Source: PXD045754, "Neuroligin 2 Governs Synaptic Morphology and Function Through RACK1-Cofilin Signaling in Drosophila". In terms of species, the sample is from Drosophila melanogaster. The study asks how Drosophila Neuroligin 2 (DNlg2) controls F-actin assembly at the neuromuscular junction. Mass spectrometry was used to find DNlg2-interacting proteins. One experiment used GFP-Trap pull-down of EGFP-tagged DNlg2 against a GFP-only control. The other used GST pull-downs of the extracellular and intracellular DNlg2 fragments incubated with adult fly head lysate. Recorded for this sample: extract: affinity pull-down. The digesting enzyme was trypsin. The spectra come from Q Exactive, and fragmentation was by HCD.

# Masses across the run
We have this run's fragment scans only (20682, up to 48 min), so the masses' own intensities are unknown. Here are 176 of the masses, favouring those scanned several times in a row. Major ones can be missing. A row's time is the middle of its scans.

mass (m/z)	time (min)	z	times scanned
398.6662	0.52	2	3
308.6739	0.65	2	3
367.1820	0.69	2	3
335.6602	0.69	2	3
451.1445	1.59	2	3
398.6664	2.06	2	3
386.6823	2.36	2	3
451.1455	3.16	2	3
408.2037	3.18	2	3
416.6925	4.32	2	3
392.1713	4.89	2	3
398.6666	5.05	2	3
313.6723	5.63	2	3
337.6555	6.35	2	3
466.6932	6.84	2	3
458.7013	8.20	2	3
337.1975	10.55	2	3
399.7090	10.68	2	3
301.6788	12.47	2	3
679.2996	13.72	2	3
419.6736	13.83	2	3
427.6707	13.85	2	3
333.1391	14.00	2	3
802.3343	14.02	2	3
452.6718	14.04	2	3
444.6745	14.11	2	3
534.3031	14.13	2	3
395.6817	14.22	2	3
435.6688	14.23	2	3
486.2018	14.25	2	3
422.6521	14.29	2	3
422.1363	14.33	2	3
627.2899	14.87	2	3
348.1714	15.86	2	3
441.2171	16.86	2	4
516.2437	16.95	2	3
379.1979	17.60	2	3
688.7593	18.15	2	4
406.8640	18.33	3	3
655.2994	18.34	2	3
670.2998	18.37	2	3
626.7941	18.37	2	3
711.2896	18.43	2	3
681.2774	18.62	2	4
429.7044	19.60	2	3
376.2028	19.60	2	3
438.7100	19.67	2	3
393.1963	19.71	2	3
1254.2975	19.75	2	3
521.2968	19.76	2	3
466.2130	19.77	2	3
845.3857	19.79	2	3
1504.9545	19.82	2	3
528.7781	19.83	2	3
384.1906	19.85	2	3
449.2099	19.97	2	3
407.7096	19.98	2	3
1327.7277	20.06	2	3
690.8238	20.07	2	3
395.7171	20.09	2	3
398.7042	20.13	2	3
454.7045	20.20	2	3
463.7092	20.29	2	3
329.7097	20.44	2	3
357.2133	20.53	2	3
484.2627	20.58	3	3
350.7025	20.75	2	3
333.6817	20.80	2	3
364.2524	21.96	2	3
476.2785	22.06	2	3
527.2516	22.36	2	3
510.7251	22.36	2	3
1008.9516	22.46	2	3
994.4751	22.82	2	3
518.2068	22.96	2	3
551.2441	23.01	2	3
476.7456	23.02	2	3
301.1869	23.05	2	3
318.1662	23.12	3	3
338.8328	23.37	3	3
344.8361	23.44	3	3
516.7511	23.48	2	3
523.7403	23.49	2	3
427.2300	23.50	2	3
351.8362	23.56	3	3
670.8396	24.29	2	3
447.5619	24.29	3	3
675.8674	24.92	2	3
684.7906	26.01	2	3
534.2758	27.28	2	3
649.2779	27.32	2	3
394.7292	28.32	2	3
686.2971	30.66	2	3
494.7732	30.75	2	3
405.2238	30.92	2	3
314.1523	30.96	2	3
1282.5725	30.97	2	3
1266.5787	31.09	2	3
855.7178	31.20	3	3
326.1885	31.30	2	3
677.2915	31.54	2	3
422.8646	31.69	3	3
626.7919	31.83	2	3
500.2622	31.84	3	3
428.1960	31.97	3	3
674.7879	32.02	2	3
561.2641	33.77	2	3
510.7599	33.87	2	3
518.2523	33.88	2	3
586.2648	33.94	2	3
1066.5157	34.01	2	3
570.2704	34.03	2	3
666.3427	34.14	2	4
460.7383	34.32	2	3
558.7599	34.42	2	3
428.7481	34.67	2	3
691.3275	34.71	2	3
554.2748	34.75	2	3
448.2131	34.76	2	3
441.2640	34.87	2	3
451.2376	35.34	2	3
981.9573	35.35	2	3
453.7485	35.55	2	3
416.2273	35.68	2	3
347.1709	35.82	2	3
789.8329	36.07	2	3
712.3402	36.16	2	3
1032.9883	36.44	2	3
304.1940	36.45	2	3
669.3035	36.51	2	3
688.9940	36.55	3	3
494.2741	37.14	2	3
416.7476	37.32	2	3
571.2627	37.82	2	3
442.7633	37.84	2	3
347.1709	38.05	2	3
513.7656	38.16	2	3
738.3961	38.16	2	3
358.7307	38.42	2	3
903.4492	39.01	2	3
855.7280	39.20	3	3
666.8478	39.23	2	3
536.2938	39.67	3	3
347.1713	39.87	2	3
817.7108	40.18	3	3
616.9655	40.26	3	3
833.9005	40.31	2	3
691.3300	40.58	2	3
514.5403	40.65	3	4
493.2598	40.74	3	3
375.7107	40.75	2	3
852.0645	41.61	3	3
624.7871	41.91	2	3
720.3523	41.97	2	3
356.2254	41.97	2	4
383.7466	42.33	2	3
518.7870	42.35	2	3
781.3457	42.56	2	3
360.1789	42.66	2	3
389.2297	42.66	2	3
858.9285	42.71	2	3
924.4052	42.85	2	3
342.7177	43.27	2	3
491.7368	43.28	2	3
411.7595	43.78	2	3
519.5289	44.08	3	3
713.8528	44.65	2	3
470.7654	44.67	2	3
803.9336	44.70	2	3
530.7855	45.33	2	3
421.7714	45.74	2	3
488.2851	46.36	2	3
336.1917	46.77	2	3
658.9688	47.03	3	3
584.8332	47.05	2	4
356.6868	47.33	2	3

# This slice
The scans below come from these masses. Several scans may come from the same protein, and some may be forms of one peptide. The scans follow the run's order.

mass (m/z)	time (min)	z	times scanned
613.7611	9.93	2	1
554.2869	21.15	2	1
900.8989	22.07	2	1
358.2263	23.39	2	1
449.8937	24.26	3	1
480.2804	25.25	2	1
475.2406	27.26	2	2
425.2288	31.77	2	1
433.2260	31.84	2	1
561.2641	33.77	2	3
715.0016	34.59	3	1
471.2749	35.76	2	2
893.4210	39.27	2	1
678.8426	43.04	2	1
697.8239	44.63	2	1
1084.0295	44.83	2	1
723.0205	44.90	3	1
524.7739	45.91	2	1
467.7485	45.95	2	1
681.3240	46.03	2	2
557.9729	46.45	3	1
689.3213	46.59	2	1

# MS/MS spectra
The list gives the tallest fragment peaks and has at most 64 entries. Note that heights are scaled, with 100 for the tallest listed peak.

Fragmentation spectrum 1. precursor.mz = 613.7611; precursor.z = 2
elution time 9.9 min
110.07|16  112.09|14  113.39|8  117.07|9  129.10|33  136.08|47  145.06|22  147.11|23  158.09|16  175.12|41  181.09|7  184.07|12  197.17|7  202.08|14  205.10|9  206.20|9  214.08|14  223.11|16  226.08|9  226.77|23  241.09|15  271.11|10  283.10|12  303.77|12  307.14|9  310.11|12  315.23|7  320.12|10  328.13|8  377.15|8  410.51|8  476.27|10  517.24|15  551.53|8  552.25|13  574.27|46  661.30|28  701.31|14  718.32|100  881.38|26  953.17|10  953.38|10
ID: unknown

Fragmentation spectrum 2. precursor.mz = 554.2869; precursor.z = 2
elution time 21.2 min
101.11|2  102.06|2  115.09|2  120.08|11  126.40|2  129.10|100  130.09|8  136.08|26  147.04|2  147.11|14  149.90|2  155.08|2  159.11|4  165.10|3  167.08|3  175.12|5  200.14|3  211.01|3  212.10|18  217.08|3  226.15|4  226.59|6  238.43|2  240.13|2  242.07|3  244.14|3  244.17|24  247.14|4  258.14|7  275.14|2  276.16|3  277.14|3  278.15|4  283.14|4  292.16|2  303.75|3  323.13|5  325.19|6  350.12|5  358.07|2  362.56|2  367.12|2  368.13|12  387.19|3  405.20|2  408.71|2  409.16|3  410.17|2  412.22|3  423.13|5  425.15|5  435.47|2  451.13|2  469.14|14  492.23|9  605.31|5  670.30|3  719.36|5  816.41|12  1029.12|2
ID: YKPNLSEEK (confident)
From: Proteasome subunit alpha type-6 (Prosalpha1, Q9XZJ4)
What each peak is: 129.10 (y1-H2O), 136.08 (Imm-Y), 147.11 (y1), 816.41 (y7), 492.23 (y4), 130.09 (y1-NH3), 258.14 (y2-H2O), 325.19 (PNL internal), 605.31 (y5), 719.36 (y6), 412.22 (PNLS internal), 276.16 (y2), 670.30 (PNLSEE internal), 387.19 (y3-H2O), 102.06 (Imm-E), 275.14 (b2-NH3), 101.11 (Imm-K), 292.16 (b2), 405.20 (y3), 408.71 (y7++)

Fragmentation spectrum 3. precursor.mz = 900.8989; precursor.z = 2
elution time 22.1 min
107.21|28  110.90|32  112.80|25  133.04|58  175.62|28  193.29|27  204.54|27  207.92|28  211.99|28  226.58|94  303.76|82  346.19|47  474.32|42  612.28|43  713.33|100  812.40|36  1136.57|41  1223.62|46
ID: STC[Carbamidomethyl]GGDSGGPLVTHEGNR (probable)
From: a variant or close relative of Serine protease 1 (Jon99Cii, C0HKF7)
What each peak is: 713.33 (y6), 133.04 (Imm-C(cam)), 346.19 (y3), 1223.62 (y12), 612.28 (y5), 1136.57 (y11), 812.40 (y7)

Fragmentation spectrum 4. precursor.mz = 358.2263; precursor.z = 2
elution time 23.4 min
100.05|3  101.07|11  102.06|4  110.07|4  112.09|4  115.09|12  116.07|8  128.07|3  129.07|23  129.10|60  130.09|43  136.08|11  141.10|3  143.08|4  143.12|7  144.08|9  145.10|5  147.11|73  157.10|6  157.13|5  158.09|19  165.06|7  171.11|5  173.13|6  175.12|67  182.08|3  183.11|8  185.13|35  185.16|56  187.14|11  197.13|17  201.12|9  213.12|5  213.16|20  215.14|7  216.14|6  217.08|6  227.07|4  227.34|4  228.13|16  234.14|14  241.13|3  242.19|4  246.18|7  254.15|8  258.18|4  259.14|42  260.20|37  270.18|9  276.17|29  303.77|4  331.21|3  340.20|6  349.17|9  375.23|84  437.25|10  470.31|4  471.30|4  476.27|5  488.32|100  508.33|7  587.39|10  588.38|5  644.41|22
ID: AGVIVTR (confident)
From: Succinate--CoA ligase [ADP/GDP-forming] subunit alpha, mitochondrial (Scsalpha1, Q94522)
What each peak is: 488.32 (y4), 375.23 (y3), 175.12 (y1), 129.10 (GV-CO internal), 185.16 (VI-CO internal), 259.14 (y2-NH3), 276.17 (y2), 129.07 (b2), 644.41 (y6), 213.16 (VI internal), 158.09 (y1-NH3), 228.13 (b3), 101.07 (a2), 587.39 (y5), 201.12 (VT internal), 270.18 (GVI internal), 183.11 (VT-H2O internal), 173.13 (VT-CO internal), 157.10 (GV internal), 471.30 (y4-NH3), 470.31 (y4-H2O), 112.09 (Imm-R-NH3)

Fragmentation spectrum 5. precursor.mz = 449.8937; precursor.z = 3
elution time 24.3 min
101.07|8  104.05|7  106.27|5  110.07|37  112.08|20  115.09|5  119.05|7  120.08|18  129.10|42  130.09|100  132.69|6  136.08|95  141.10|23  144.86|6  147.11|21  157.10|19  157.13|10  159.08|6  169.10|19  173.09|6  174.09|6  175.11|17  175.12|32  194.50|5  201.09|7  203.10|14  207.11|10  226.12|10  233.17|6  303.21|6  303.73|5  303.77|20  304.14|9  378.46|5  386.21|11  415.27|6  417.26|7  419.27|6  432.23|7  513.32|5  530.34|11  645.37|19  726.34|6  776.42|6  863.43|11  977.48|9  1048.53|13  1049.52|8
ID: TTPANSMDLNKR (confident)
From: GH08048p (Dmel\CG1774, Q9V9W4)
What each peak is: 175.12 (y1), 645.37 (y5), 175.11 (a2), 203.10 (b2), 1048.53 (y9), 530.34 (y4), 977.48 (y8), 104.05 (Imm-M), 432.23 (y7++), 417.26 (y3), 776.42 (y6), 303.21 (y2), 513.32 (y4-NH3)

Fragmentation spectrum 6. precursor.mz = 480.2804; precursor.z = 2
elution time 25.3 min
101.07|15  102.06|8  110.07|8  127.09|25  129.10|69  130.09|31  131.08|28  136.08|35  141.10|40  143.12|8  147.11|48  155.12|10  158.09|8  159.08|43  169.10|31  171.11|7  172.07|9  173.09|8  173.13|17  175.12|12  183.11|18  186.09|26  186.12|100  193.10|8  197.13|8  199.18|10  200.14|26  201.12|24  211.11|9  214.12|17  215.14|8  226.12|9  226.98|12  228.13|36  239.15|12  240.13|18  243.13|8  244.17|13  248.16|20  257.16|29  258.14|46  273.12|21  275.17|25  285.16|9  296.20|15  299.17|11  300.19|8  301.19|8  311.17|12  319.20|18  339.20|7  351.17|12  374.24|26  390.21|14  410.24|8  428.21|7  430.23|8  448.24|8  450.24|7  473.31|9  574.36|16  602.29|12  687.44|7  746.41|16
ID: TGNLTVVQK (confident)
From: Aspartate aminotransferase, cytoplasmic (Got1, Q8IHB4)
What each peak is: 129.10 (y1-H2O), 147.11 (y1), 258.14 (y2-NH3), 159.08 (b2), 130.09 (y1-NH3), 257.16 (y2-H2O), 131.08 (a2), 374.24 (y3), 275.17 (y2), 273.12 (b3), 574.36 (y5), 101.07 (Imm-Q), 473.31 (y4), 285.16 (GNL internal), 300.19 (TVV internal), 687.44 (y6)

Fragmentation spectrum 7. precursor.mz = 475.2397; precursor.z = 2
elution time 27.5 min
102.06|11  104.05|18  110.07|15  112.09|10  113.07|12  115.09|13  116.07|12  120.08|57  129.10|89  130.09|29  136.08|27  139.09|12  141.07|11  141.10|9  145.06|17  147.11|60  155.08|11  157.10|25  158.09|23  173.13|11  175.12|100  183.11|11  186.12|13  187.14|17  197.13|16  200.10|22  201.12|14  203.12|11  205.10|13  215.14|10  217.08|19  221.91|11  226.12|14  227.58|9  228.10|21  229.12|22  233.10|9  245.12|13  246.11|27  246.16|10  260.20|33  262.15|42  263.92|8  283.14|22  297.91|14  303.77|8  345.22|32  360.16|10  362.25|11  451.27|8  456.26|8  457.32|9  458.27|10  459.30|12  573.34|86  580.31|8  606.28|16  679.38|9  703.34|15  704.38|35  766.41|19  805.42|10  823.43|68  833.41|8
ID: SGTMVEVAR (probable)
From: GH08048p (Dmel\CG1774, Q9V9W4)
What each peak is: 175.12 (y1), 573.34 (y5), 704.38 (y6), 345.22 (y3), 246.11 (b3), 158.09 (y1-NH3), 229.12 (y4-NH3++), 228.10 (b3-H2O), 104.05 (Imm-M), 145.06 (b2), 102.06 (Imm-E), 360.16 (MVE internal), 112.09 (Imm-R-NH3), 805.42 (y7), 246.16 (y2), 456.26 (y4-H2O)

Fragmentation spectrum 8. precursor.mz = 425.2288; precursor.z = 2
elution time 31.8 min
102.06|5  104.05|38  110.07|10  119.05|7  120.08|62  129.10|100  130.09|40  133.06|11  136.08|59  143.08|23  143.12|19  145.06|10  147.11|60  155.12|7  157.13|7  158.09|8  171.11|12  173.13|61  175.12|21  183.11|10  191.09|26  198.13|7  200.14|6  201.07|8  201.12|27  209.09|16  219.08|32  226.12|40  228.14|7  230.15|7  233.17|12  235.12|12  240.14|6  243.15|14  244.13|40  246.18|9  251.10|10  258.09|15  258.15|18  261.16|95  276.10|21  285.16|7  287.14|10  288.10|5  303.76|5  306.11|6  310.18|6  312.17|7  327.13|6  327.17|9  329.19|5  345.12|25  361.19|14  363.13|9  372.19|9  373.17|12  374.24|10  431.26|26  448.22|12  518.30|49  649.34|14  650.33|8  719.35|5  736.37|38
ID: ISMSGLNK (confident)
From: Aspartate aminotransferase, cytoplasmic (Got1, Q8IHB4)
What each peak is: 129.10 (y1-H2O), 261.16 (y2), 173.13 (a2), 147.11 (y1), 518.30 (y5), 130.09 (y1-NH3), 244.13 (y2-NH3), 104.05 (Imm-M), 736.37 (y7), 201.12 (b2), 431.26 (y4), 276.10 (MSG internal), 258.15 (SGL internal), 258.09 (MSG-H2O internal), 649.34 (y6), 243.15 (y2-H2O), 183.11 (b2-H2O), 374.24 (y3), 372.19 (SGLN internal), 363.13 (SMSG internal), 285.16 (GLN internal), 240.14 (SGL-H2O internal), 306.11 (SMS internal), 288.10 (SMS-H2O internal), 719.35 (y7-NH3)

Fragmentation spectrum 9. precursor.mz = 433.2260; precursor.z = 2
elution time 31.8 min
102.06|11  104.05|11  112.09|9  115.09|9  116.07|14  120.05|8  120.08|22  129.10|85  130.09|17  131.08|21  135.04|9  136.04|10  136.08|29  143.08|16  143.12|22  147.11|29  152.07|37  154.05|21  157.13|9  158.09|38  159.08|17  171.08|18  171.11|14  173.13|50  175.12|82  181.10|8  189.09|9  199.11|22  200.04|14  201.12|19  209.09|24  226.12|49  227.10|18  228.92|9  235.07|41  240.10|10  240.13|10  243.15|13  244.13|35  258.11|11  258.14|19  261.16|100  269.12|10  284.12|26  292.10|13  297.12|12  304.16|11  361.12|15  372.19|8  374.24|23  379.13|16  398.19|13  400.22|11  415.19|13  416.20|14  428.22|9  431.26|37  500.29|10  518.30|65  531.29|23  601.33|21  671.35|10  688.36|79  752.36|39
Compared with scan 8, the neutral mass is about 15.99 Da heavier. Recurring here: that scan's b2, y1, y2, y3, y4 and y5. Moved by the same mass: scan 8's y7 to 752.36.
ID: ISM[Oxidation]SGLNK (confident)
From: Aspartate aminotransferase, cytoplasmic (Got1, Q8IHB4)
What each peak is: 261.16 (y2), 129.10 (y1-H2O), 688.36 (y7-CH4SO), 518.30 (y5), 173.13 (a2), 752.36 (y7), 431.26 (y4), 244.13 (y2-NH3), 147.11 (y1), 374.24 (y3), 601.33 (y6-CH4SO), 258.14 (SGL internal), 201.12 (b2), 130.09 (y1-NH3), 379.13 (SM[Oxidation]SG internal), 292.10 (M[Oxidation]SG internal), 243.15 (y2-H2O), 104.05 (Imm-M), 240.13 (SGL-H2O internal), 500.29 (y5-H2O), 372.19 (SGLN internal)

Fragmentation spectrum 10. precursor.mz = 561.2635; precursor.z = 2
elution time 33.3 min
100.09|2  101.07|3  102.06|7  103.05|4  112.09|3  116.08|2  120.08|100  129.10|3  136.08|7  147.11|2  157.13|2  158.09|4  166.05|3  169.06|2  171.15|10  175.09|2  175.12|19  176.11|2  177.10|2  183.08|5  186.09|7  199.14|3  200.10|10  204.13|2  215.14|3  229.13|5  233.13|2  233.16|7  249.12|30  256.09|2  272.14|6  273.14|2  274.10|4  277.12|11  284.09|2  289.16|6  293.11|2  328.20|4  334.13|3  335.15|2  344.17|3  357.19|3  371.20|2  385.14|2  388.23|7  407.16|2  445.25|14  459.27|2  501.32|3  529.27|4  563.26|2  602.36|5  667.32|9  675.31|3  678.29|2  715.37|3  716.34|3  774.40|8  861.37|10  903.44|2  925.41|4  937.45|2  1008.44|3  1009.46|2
ID: LFGEDDQAAR (confident)
From: ATP-dependent (S)-NAD(P)H-hydrate dehydratase (Naxd, Q9VVW8)
What each peak is: 120.08 (Imm-F), 175.12 (y1), 445.25 (y4), 200.10 (QA internal), 861.37 (y8), 102.06 (Imm-E), 233.16 (a2), 229.13 (y2-NH3), 158.09 (y1-NH3), 675.31 (y6), 101.07 (Imm-Q), 112.09 (Imm-R-NH3), 1008.44 (y9)

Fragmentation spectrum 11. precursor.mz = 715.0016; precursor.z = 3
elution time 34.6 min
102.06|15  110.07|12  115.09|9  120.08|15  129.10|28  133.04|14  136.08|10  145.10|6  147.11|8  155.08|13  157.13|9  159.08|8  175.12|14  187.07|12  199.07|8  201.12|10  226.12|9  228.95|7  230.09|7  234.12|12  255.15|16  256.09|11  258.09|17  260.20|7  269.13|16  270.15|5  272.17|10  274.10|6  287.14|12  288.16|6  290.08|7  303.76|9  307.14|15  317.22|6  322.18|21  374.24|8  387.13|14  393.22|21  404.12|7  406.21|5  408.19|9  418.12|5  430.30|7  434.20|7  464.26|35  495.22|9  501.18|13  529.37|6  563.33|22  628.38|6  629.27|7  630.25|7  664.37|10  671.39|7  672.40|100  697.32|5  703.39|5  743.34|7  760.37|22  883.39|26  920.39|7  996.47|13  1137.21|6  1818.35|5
ID: AIHAAVTGSGESAAC[Carbamidomethyl]PC[Carbamidomethyl]ENKL (probable)
From: Aspartate aminotransferase, cytoplasmic (Got1, Q8IHB4)
What each peak is: 464.26 (b5), 760.37 (y6), 563.33 (b6), 393.22 (b4), 322.18 (b3), 102.06 (Imm-E), 133.04 (Imm-C(cam)), 387.13 (PC[Carbamidomethyl]E internal), 501.18 (PC[Carbamidomethyl]EN internal), 110.07 (Imm-H), 256.09 (SGE-H2O internal), 664.37 (b7), 157.13 (a2), 374.24 (y3), 404.12 (C[Carbamidomethyl]EN internal), 743.34 (y6-NH3), 629.27 (PC[Carbamidomethyl]ENK internal), 260.20 (y2), 920.39 (y7), 274.10 (SGE internal), 703.39 (b8-H2O), 418.12 (C[Carbamidomethyl]PC[Carbamidomethyl] internal)

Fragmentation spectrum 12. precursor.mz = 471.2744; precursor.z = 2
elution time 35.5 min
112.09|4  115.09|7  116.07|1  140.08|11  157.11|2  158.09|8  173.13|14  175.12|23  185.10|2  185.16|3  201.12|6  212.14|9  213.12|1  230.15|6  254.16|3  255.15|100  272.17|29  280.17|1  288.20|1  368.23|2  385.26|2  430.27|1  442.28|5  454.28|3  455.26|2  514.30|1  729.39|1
ID: VLNTPELR (probable)
From: Aspartate aminotransferase, cytoplasmic (Got1, Q8IHB4)
What each peak is: 175.12 (y1), 158.09 (y1-NH3), 112.09 (Imm-R-NH3), 185.16 (a2), 157.11 (y1-H2O), 729.39 (y6), 288.20 (y2), 514.30 (y4)

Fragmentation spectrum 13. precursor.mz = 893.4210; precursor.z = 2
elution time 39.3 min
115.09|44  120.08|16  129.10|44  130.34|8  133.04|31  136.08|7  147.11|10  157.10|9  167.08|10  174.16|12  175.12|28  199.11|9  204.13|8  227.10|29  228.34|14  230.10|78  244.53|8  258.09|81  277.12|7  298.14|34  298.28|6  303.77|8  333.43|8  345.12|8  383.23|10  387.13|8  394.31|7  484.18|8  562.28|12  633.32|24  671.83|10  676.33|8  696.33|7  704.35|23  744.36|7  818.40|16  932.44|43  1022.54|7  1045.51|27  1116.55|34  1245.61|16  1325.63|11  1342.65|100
ID: VSPC[Carbamidomethyl]PEALNNAAC[Carbamidomethyl]NIR (confident)
From: RE56164p (Npc2g, Q8IGP0)
What each peak is: 1342.65 (y12), 932.44 (y8), 1116.55 (y10), 298.14 (PEA internal), 133.04 (Imm-C(cam)), 175.12 (y1), 1045.51 (y9), 633.32 (y5), 704.35 (y6), 1245.61 (y11), 818.40 (y7), 562.28 (y4), 1325.63 (y12-NH3), 671.83 (y12++), 387.13 (C[Carbamidomethyl]PE internal)

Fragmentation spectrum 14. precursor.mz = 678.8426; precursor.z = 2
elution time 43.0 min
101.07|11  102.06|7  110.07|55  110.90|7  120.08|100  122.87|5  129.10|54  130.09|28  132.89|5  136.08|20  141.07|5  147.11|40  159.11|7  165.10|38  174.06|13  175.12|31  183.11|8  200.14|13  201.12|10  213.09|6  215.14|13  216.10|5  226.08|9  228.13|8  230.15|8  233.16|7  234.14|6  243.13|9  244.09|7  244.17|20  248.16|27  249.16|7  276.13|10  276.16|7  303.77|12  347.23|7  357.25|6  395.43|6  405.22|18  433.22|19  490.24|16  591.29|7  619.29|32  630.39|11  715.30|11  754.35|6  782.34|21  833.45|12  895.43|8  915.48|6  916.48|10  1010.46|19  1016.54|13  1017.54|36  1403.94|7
ID: [Gln->pyro-Glu]-QLAHGEYIDVTK (confident)
From: GH08048p (Dmel\CG1774, Q9V9W4)
What each peak is: 110.07 (Imm-H), 129.10 (y1-H2O), 147.11 (y1), 619.29 (b6), 130.09 (y1-NH3), 248.16 (y2), 782.34 (b7), 136.08 (Imm-Y), 1010.46 (b9), 433.22 (b4), 405.22 (a4), 490.24 (b5), 101.07 (Imm-Q), 895.43 (b8), 230.15 (y2-H2O), 591.29 (a6), 347.23 (y3), 102.06 (Imm-E), 754.35 (a7)

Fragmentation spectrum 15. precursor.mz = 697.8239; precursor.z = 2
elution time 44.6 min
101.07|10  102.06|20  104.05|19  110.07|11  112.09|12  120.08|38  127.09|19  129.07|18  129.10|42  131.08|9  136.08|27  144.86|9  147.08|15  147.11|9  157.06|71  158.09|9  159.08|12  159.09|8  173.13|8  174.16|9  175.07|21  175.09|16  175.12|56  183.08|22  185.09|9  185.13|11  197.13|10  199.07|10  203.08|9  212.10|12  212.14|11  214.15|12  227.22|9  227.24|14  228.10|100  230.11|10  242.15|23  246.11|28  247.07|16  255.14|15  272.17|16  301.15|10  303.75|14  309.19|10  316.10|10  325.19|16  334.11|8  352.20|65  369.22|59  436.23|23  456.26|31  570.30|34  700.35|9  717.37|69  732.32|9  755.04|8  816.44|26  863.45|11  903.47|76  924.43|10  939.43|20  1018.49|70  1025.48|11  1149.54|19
ID: SSAMDSVFNSPPR (confident)
From: GH08048p (Dmel\CG1774, Q9V9W4)
What each peak is: 228.10 (b3-H2O), 903.47 (y8), 157.06 (b2-H2O), 1018.49 (y9), 717.37 (y6), 352.20 (y3-NH3), 369.22 (y3), 175.12 (y1), 120.08 (Imm-F), 570.30 (y5), 456.26 (y4), 246.11 (b3), 816.44 (y7), 175.07 (b2), 1149.54 (y10), 104.05 (Imm-M), 272.17 (y2), 247.07 (MD internal), 175.09 (AM-CO internal), 147.08 (a2), 255.14 (y2-NH3), 112.09 (Imm-R-NH3), 159.08 (SA internal), 316.10 (MDS-H2O internal), 185.09 (SP internal), 203.08 (AM internal), 131.08 (SA-CO internal), 158.09 (y1-NH3), 334.11 (MDS internal)

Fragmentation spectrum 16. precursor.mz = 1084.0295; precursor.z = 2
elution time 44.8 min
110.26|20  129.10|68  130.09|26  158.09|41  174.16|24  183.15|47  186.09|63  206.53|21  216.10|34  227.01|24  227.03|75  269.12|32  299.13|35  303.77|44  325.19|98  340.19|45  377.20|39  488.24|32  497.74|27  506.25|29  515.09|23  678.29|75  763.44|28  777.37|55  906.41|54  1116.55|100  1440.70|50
ID: NATNTGPAPINPIEVGDETEK (probable)
From: GH08048p (Dmel\CG1774, Q9V9W4)
What each peak is: 1116.55 (y10), 325.19 (PIN internal), 678.29 (y6), 129.10 (y1-H2O), 186.09 (b2), 777.37 (y7), 906.41 (y8), 1440.70 (y13), 340.19 (PIE internal), 158.09 (a2), 377.20 (y3), 216.10 (TN internal), 269.12 (b3-H2O), 488.24 (y4-H2O), 506.25 (y4), 130.09 (y1-NH3)

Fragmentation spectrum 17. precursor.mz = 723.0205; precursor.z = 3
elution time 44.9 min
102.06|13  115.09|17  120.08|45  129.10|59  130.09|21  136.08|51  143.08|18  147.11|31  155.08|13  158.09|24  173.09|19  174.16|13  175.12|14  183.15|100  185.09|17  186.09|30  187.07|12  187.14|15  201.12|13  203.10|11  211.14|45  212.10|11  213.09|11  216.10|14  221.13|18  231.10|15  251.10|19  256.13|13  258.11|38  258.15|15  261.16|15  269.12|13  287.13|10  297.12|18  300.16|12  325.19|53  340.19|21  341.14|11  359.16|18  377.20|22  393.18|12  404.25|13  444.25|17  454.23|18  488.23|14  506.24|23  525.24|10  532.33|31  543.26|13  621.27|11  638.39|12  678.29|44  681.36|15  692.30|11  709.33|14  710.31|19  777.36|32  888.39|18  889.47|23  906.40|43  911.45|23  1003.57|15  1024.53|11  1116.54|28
The same neutral mass as scan 16, in a different charge state and at about the same time. Recurring here: that scan's b2, y3, y4, y6, y7, y8 and y10.
ID: NATNTGPAPINPIEVGDETEK (confident)
From: GH08048p (Dmel\CG1774, Q9V9W4)
What each peak is: 129.10 (y1-H2O), 325.19 (PIN internal), 678.29 (y6), 906.40 (y8), 777.36 (y7), 147.11 (y1), 186.09 (b2), 1116.54 (y10), 158.09 (a2), 506.24 (y4), 377.20 (y3), 130.09 (y1-NH3), 710.31 (b8-NH3), 888.39 (y8-H2O), 454.23 (NPIE internal), 258.15 (y2-H2O), 709.33 (b8-H2O), 488.23 (y4-H2O), 102.06 (Imm-E), 269.12 (b3-H2O), 256.13 (TGP internal), 621.27 (y5), 287.13 (b3)

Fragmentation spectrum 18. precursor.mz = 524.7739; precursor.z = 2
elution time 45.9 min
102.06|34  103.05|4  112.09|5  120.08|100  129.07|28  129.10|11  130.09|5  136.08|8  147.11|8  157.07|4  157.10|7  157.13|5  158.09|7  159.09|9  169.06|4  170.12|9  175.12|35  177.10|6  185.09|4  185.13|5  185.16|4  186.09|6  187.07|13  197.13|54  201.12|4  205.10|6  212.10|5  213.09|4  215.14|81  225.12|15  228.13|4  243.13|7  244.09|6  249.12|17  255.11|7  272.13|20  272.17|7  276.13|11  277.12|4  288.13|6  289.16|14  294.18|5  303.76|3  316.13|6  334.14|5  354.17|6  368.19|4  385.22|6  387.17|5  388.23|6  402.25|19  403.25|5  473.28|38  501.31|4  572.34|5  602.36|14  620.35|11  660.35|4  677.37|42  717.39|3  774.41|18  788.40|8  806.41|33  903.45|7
ID: EIEGFALNR (confident)
From: L-gulonate 3-dehydrogenase (Had1, Q9VXI1)
What each peak is: 120.08 (Imm-F), 215.14 (a2), 677.37 (y6), 473.28 (y4), 175.12 (y1), 102.06 (a1), 806.41 (y7), 272.13 (y2-NH3), 402.25 (y3), 225.12 (b2-H2O), 289.16 (y2), 187.07 (EG internal), 620.35 (y5), 276.13 (GFA internal), 788.40 (y7-H2O), 158.09 (y1-NH3), 243.13 (b2), 385.22 (y3-NH3), 177.10 (GF-CO internal), 354.17 (b3-H2O), 205.10 (GF internal), 112.09 (Imm-R-NH3), 185.13 (AL internal), 157.13 (AL-CO internal), 169.06 (EG-H2O internal), 660.35 (y6-NH3), 228.13 (LN internal)
Likely also present: FEGDTLVNR [z=2] - 277.12 (b2), 334.14 (b3), 388.23 (y3), 501.31 (y4), 602.36 (y5), 717.39 (y6), 774.41 (y7), 903.45 (y8)

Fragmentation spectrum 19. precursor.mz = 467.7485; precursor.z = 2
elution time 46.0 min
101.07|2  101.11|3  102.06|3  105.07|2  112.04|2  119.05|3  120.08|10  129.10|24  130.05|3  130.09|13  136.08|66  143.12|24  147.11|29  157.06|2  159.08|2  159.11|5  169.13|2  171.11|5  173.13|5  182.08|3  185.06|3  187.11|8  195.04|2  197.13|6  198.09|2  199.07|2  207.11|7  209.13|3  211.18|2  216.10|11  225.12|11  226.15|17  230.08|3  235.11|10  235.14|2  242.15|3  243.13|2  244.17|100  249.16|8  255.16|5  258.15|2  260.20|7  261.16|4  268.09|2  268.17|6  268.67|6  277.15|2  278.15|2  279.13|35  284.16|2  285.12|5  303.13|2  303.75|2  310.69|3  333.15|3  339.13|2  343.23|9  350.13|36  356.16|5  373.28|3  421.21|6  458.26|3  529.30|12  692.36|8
ID: [Acetyl]-SIYADVPK (confident)
From: Aspartate aminotransferase, cytoplasmic (Got1, Q8IHB4)
What each peak is: 244.17 (y2), 136.08 (Imm-Y), 350.13 (YAD internal), 147.11 (y1), 129.10 (y1-H2O), 226.15 (y2-H2O), 130.09 (y1-NH3), 529.30 (y5), 225.12 (b2-H2O), 235.11 (YA internal), 343.23 (y3), 249.16 (IY-CO internal), 692.36 (y6), 207.11 (YA-CO internal), 197.13 (VP internal), 458.26 (y4), 102.06 (a1), 101.11 (Imm-K), 130.05 (b1), 277.15 (IY internal), 169.13 (VP-CO internal), 243.13 (b2)

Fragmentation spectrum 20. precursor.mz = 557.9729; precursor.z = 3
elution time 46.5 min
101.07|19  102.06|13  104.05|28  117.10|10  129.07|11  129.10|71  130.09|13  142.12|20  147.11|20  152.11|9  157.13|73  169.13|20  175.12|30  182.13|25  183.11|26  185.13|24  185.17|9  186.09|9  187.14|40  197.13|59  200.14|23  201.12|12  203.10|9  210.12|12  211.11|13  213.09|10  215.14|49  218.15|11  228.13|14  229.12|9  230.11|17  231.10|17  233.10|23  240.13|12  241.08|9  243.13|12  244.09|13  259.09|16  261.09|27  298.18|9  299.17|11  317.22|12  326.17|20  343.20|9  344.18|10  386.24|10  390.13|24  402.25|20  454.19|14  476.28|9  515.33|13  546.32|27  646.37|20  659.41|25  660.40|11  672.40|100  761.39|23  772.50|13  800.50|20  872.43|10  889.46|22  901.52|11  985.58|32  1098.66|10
ID: ALMEEIGQKPVTLSR (confident)
From: L-gulonate 3-dehydrogenase (Had1, Q9VXI1)
What each peak is: 672.40 (y6), 157.13 (a2), 985.58 (y9), 175.12 (y1), 104.05 (Imm-M), 390.13 (MEE internal), 185.13 (b2), 800.50 (y7), 101.07 (Imm-Q), 102.06 (Imm-E), 299.17 (IGQ internal), 1098.66 (y10), 872.43 (b8), 298.18 (PVT internal), 476.28 (y4)
Likely also present: LTEILTQVAK [z=2] - 147.11 (y1), 215.14 (b2), 218.15 (y2), 317.22 (y3), 344.18 (b3), 546.32 (y5), 659.41 (y6), 772.50 (y7)

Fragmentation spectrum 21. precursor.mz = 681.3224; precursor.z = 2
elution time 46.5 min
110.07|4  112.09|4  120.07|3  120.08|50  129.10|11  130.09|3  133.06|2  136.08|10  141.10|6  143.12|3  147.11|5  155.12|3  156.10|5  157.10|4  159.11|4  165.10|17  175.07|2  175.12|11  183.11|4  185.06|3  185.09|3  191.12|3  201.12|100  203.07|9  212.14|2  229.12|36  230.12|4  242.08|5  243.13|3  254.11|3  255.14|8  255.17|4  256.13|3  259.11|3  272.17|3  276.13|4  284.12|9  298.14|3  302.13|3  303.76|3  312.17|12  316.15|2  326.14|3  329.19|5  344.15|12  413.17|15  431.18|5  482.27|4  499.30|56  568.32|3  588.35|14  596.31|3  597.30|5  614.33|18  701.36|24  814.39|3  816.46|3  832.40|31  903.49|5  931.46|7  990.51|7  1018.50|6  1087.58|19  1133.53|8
ID: DIDSVMSN[Deamidated]GLGPR (confident)
From: L-gulonate 3-dehydrogenase (Had1, Q9VXI1)
What each peak is: 201.12 (a2), 499.30 (y5), 229.12 (b2), 832.40 (y8), 701.36 (y7), 614.33 (y6), 413.17 (b4-H2O), 312.17 (y3-NH3), 344.15 (b3), 175.12 (y1), 203.07 (DS internal), 284.12 (DSV-H2O internal), 1133.53 (y11), 255.14 (y2-NH3), 931.46 (y9), 1018.50 (y10), 431.18 (b4), 329.19 (y3), 597.30 (y6-NH3), 112.09 (Imm-R-NH3), 482.27 (y5-NH3), 272.17 (y2), 326.14 (b3-H2O), 185.06 (DS-H2O internal), 814.39 (y8-H2O), 302.13 (DSV internal), 316.15 (a3), 175.07 (DS-CO internal)

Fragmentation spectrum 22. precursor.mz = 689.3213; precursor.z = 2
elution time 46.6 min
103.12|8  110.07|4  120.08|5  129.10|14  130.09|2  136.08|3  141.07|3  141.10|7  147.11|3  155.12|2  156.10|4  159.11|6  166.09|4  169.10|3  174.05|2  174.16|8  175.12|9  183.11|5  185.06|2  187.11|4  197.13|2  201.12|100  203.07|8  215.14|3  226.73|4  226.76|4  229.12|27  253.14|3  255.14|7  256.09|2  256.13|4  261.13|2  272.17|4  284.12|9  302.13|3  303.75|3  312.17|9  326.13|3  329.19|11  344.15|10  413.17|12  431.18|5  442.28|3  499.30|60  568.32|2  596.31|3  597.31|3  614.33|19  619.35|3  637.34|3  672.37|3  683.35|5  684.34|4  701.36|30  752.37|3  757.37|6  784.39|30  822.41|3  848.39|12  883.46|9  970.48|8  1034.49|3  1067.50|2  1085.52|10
Relative to scan 21, the neutral mass is about 16.00 Da heavier. Recurring here: scan 21's b3, b4, y1, y2, y3, y5, y6 and y7. Moved by the same mass: scan 21's y8 to 848.39, y10 to 1034.49.
ID: DIDSVM[Oxidation]SN[Deamidated]GLGPR (confident)
From: L-gulonate 3-dehydrogenase (Had1, Q9VXI1)
What each peak is: 201.12 (a2), 499.30 (y5), 701.36 (y7), 784.39 (y8-CH4SO), 229.12 (b2), 614.33 (y6), 848.39 (y8), 413.17 (b4-H2O), 329.19 (y3), 1085.52 (y11-CH4SO), 344.15 (b3), 175.12 (y1), 312.17 (y3-NH3), 883.46 (y9-CH4SO), 284.12 (DSV-H2O internal), 203.07 (DS internal), 255.14 (y2-NH3), 159.11 (SV-CO internal), 683.35 (y7-H2O), 431.18 (b4), 187.11 (SV internal), 272.17 (y2), 442.28 (y4), 169.10 (SV-H2O internal), 326.13 (b3-H2O), 302.13 (DSV internal), 1034.49 (y10), 185.06 (DS-H2O internal)

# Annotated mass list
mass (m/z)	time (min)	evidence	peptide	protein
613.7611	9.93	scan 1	no label	-
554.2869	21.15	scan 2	YKPNLSEEK	Prosalpha1
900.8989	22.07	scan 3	STC[Carbamidomethyl]GGDSGGPLVTHEGNR	a variant or close relative of Jon99Cii
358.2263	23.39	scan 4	AGVIVTR	Scsalpha1
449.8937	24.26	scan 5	TTPANSMDLNKR	GH08048p (Q9V9W4)
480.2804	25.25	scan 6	TGNLTVVQK	Got1
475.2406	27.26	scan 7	SGTMVEVAR	GH08048p (Q9V9W4)
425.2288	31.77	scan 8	ISMSGLNK	Got1
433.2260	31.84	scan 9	ISM[Oxidation]SGLNK	Got1
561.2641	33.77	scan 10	LFGEDDQAAR	Naxd
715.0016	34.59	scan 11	AIHAAVTGSGESAAC[Carbamidomethyl]PC[Carbamidomethyl]ENKL	Got1
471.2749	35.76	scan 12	VLNTPELR	Got1
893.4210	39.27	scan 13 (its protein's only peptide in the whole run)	VSPC[Carbamidomethyl]PEALNNAAC[Carbamidomethyl]NIR	Npc2g (rests on one peptide)
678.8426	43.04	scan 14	[Gln->pyro-Glu]-QLAHGEYIDVTK	GH08048p (Q9V9W4)
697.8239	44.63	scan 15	SSAMDSVFNSPPR	GH08048p (Q9V9W4)
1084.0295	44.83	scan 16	NATNTGPAPINPIEVGDETEK	GH08048p (Q9V9W4)
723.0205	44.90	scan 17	NATNTGPAPINPIEVGDETEK	GH08048p (Q9V9W4)
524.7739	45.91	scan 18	EIEGFALNR	Had1
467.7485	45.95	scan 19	[Acetyl]-SIYADVPK	Got1
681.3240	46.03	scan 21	DIDSVMSN[Deamidated]GLGPR	Had1
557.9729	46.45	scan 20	ALMEEIGQKPVTLSR	Had1
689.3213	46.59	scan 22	DIDSVM[Oxidation]SN[Deamidated]GLGPR	Had1

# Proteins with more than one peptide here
- Scans 5, 7, 14, 15, 16 and 17: 5 peptides of GH08048p (Dmel\CG1774, Q9V9W4). These scans cover residues 58-66, 211-222, 231-251, 266-278 and 292-303 of its 472 residues.
- Scans 6, 8, 9, 11, 12 and 19: 5 peptides of Aspartate aminotransferase, cytoplasmic (Got1, Q8IHB4). These scans cover residues 34-41, 292-300, 334-341, 412-419 and 428-448 of its 448 residues.
- Scans 18, 20, 21 and 22: 3 peptides of L-gulonate 3-dehydrogenase (Had1, Q9VXI1). These scans cover residues 173-196 and 218-230 of its 315 residues.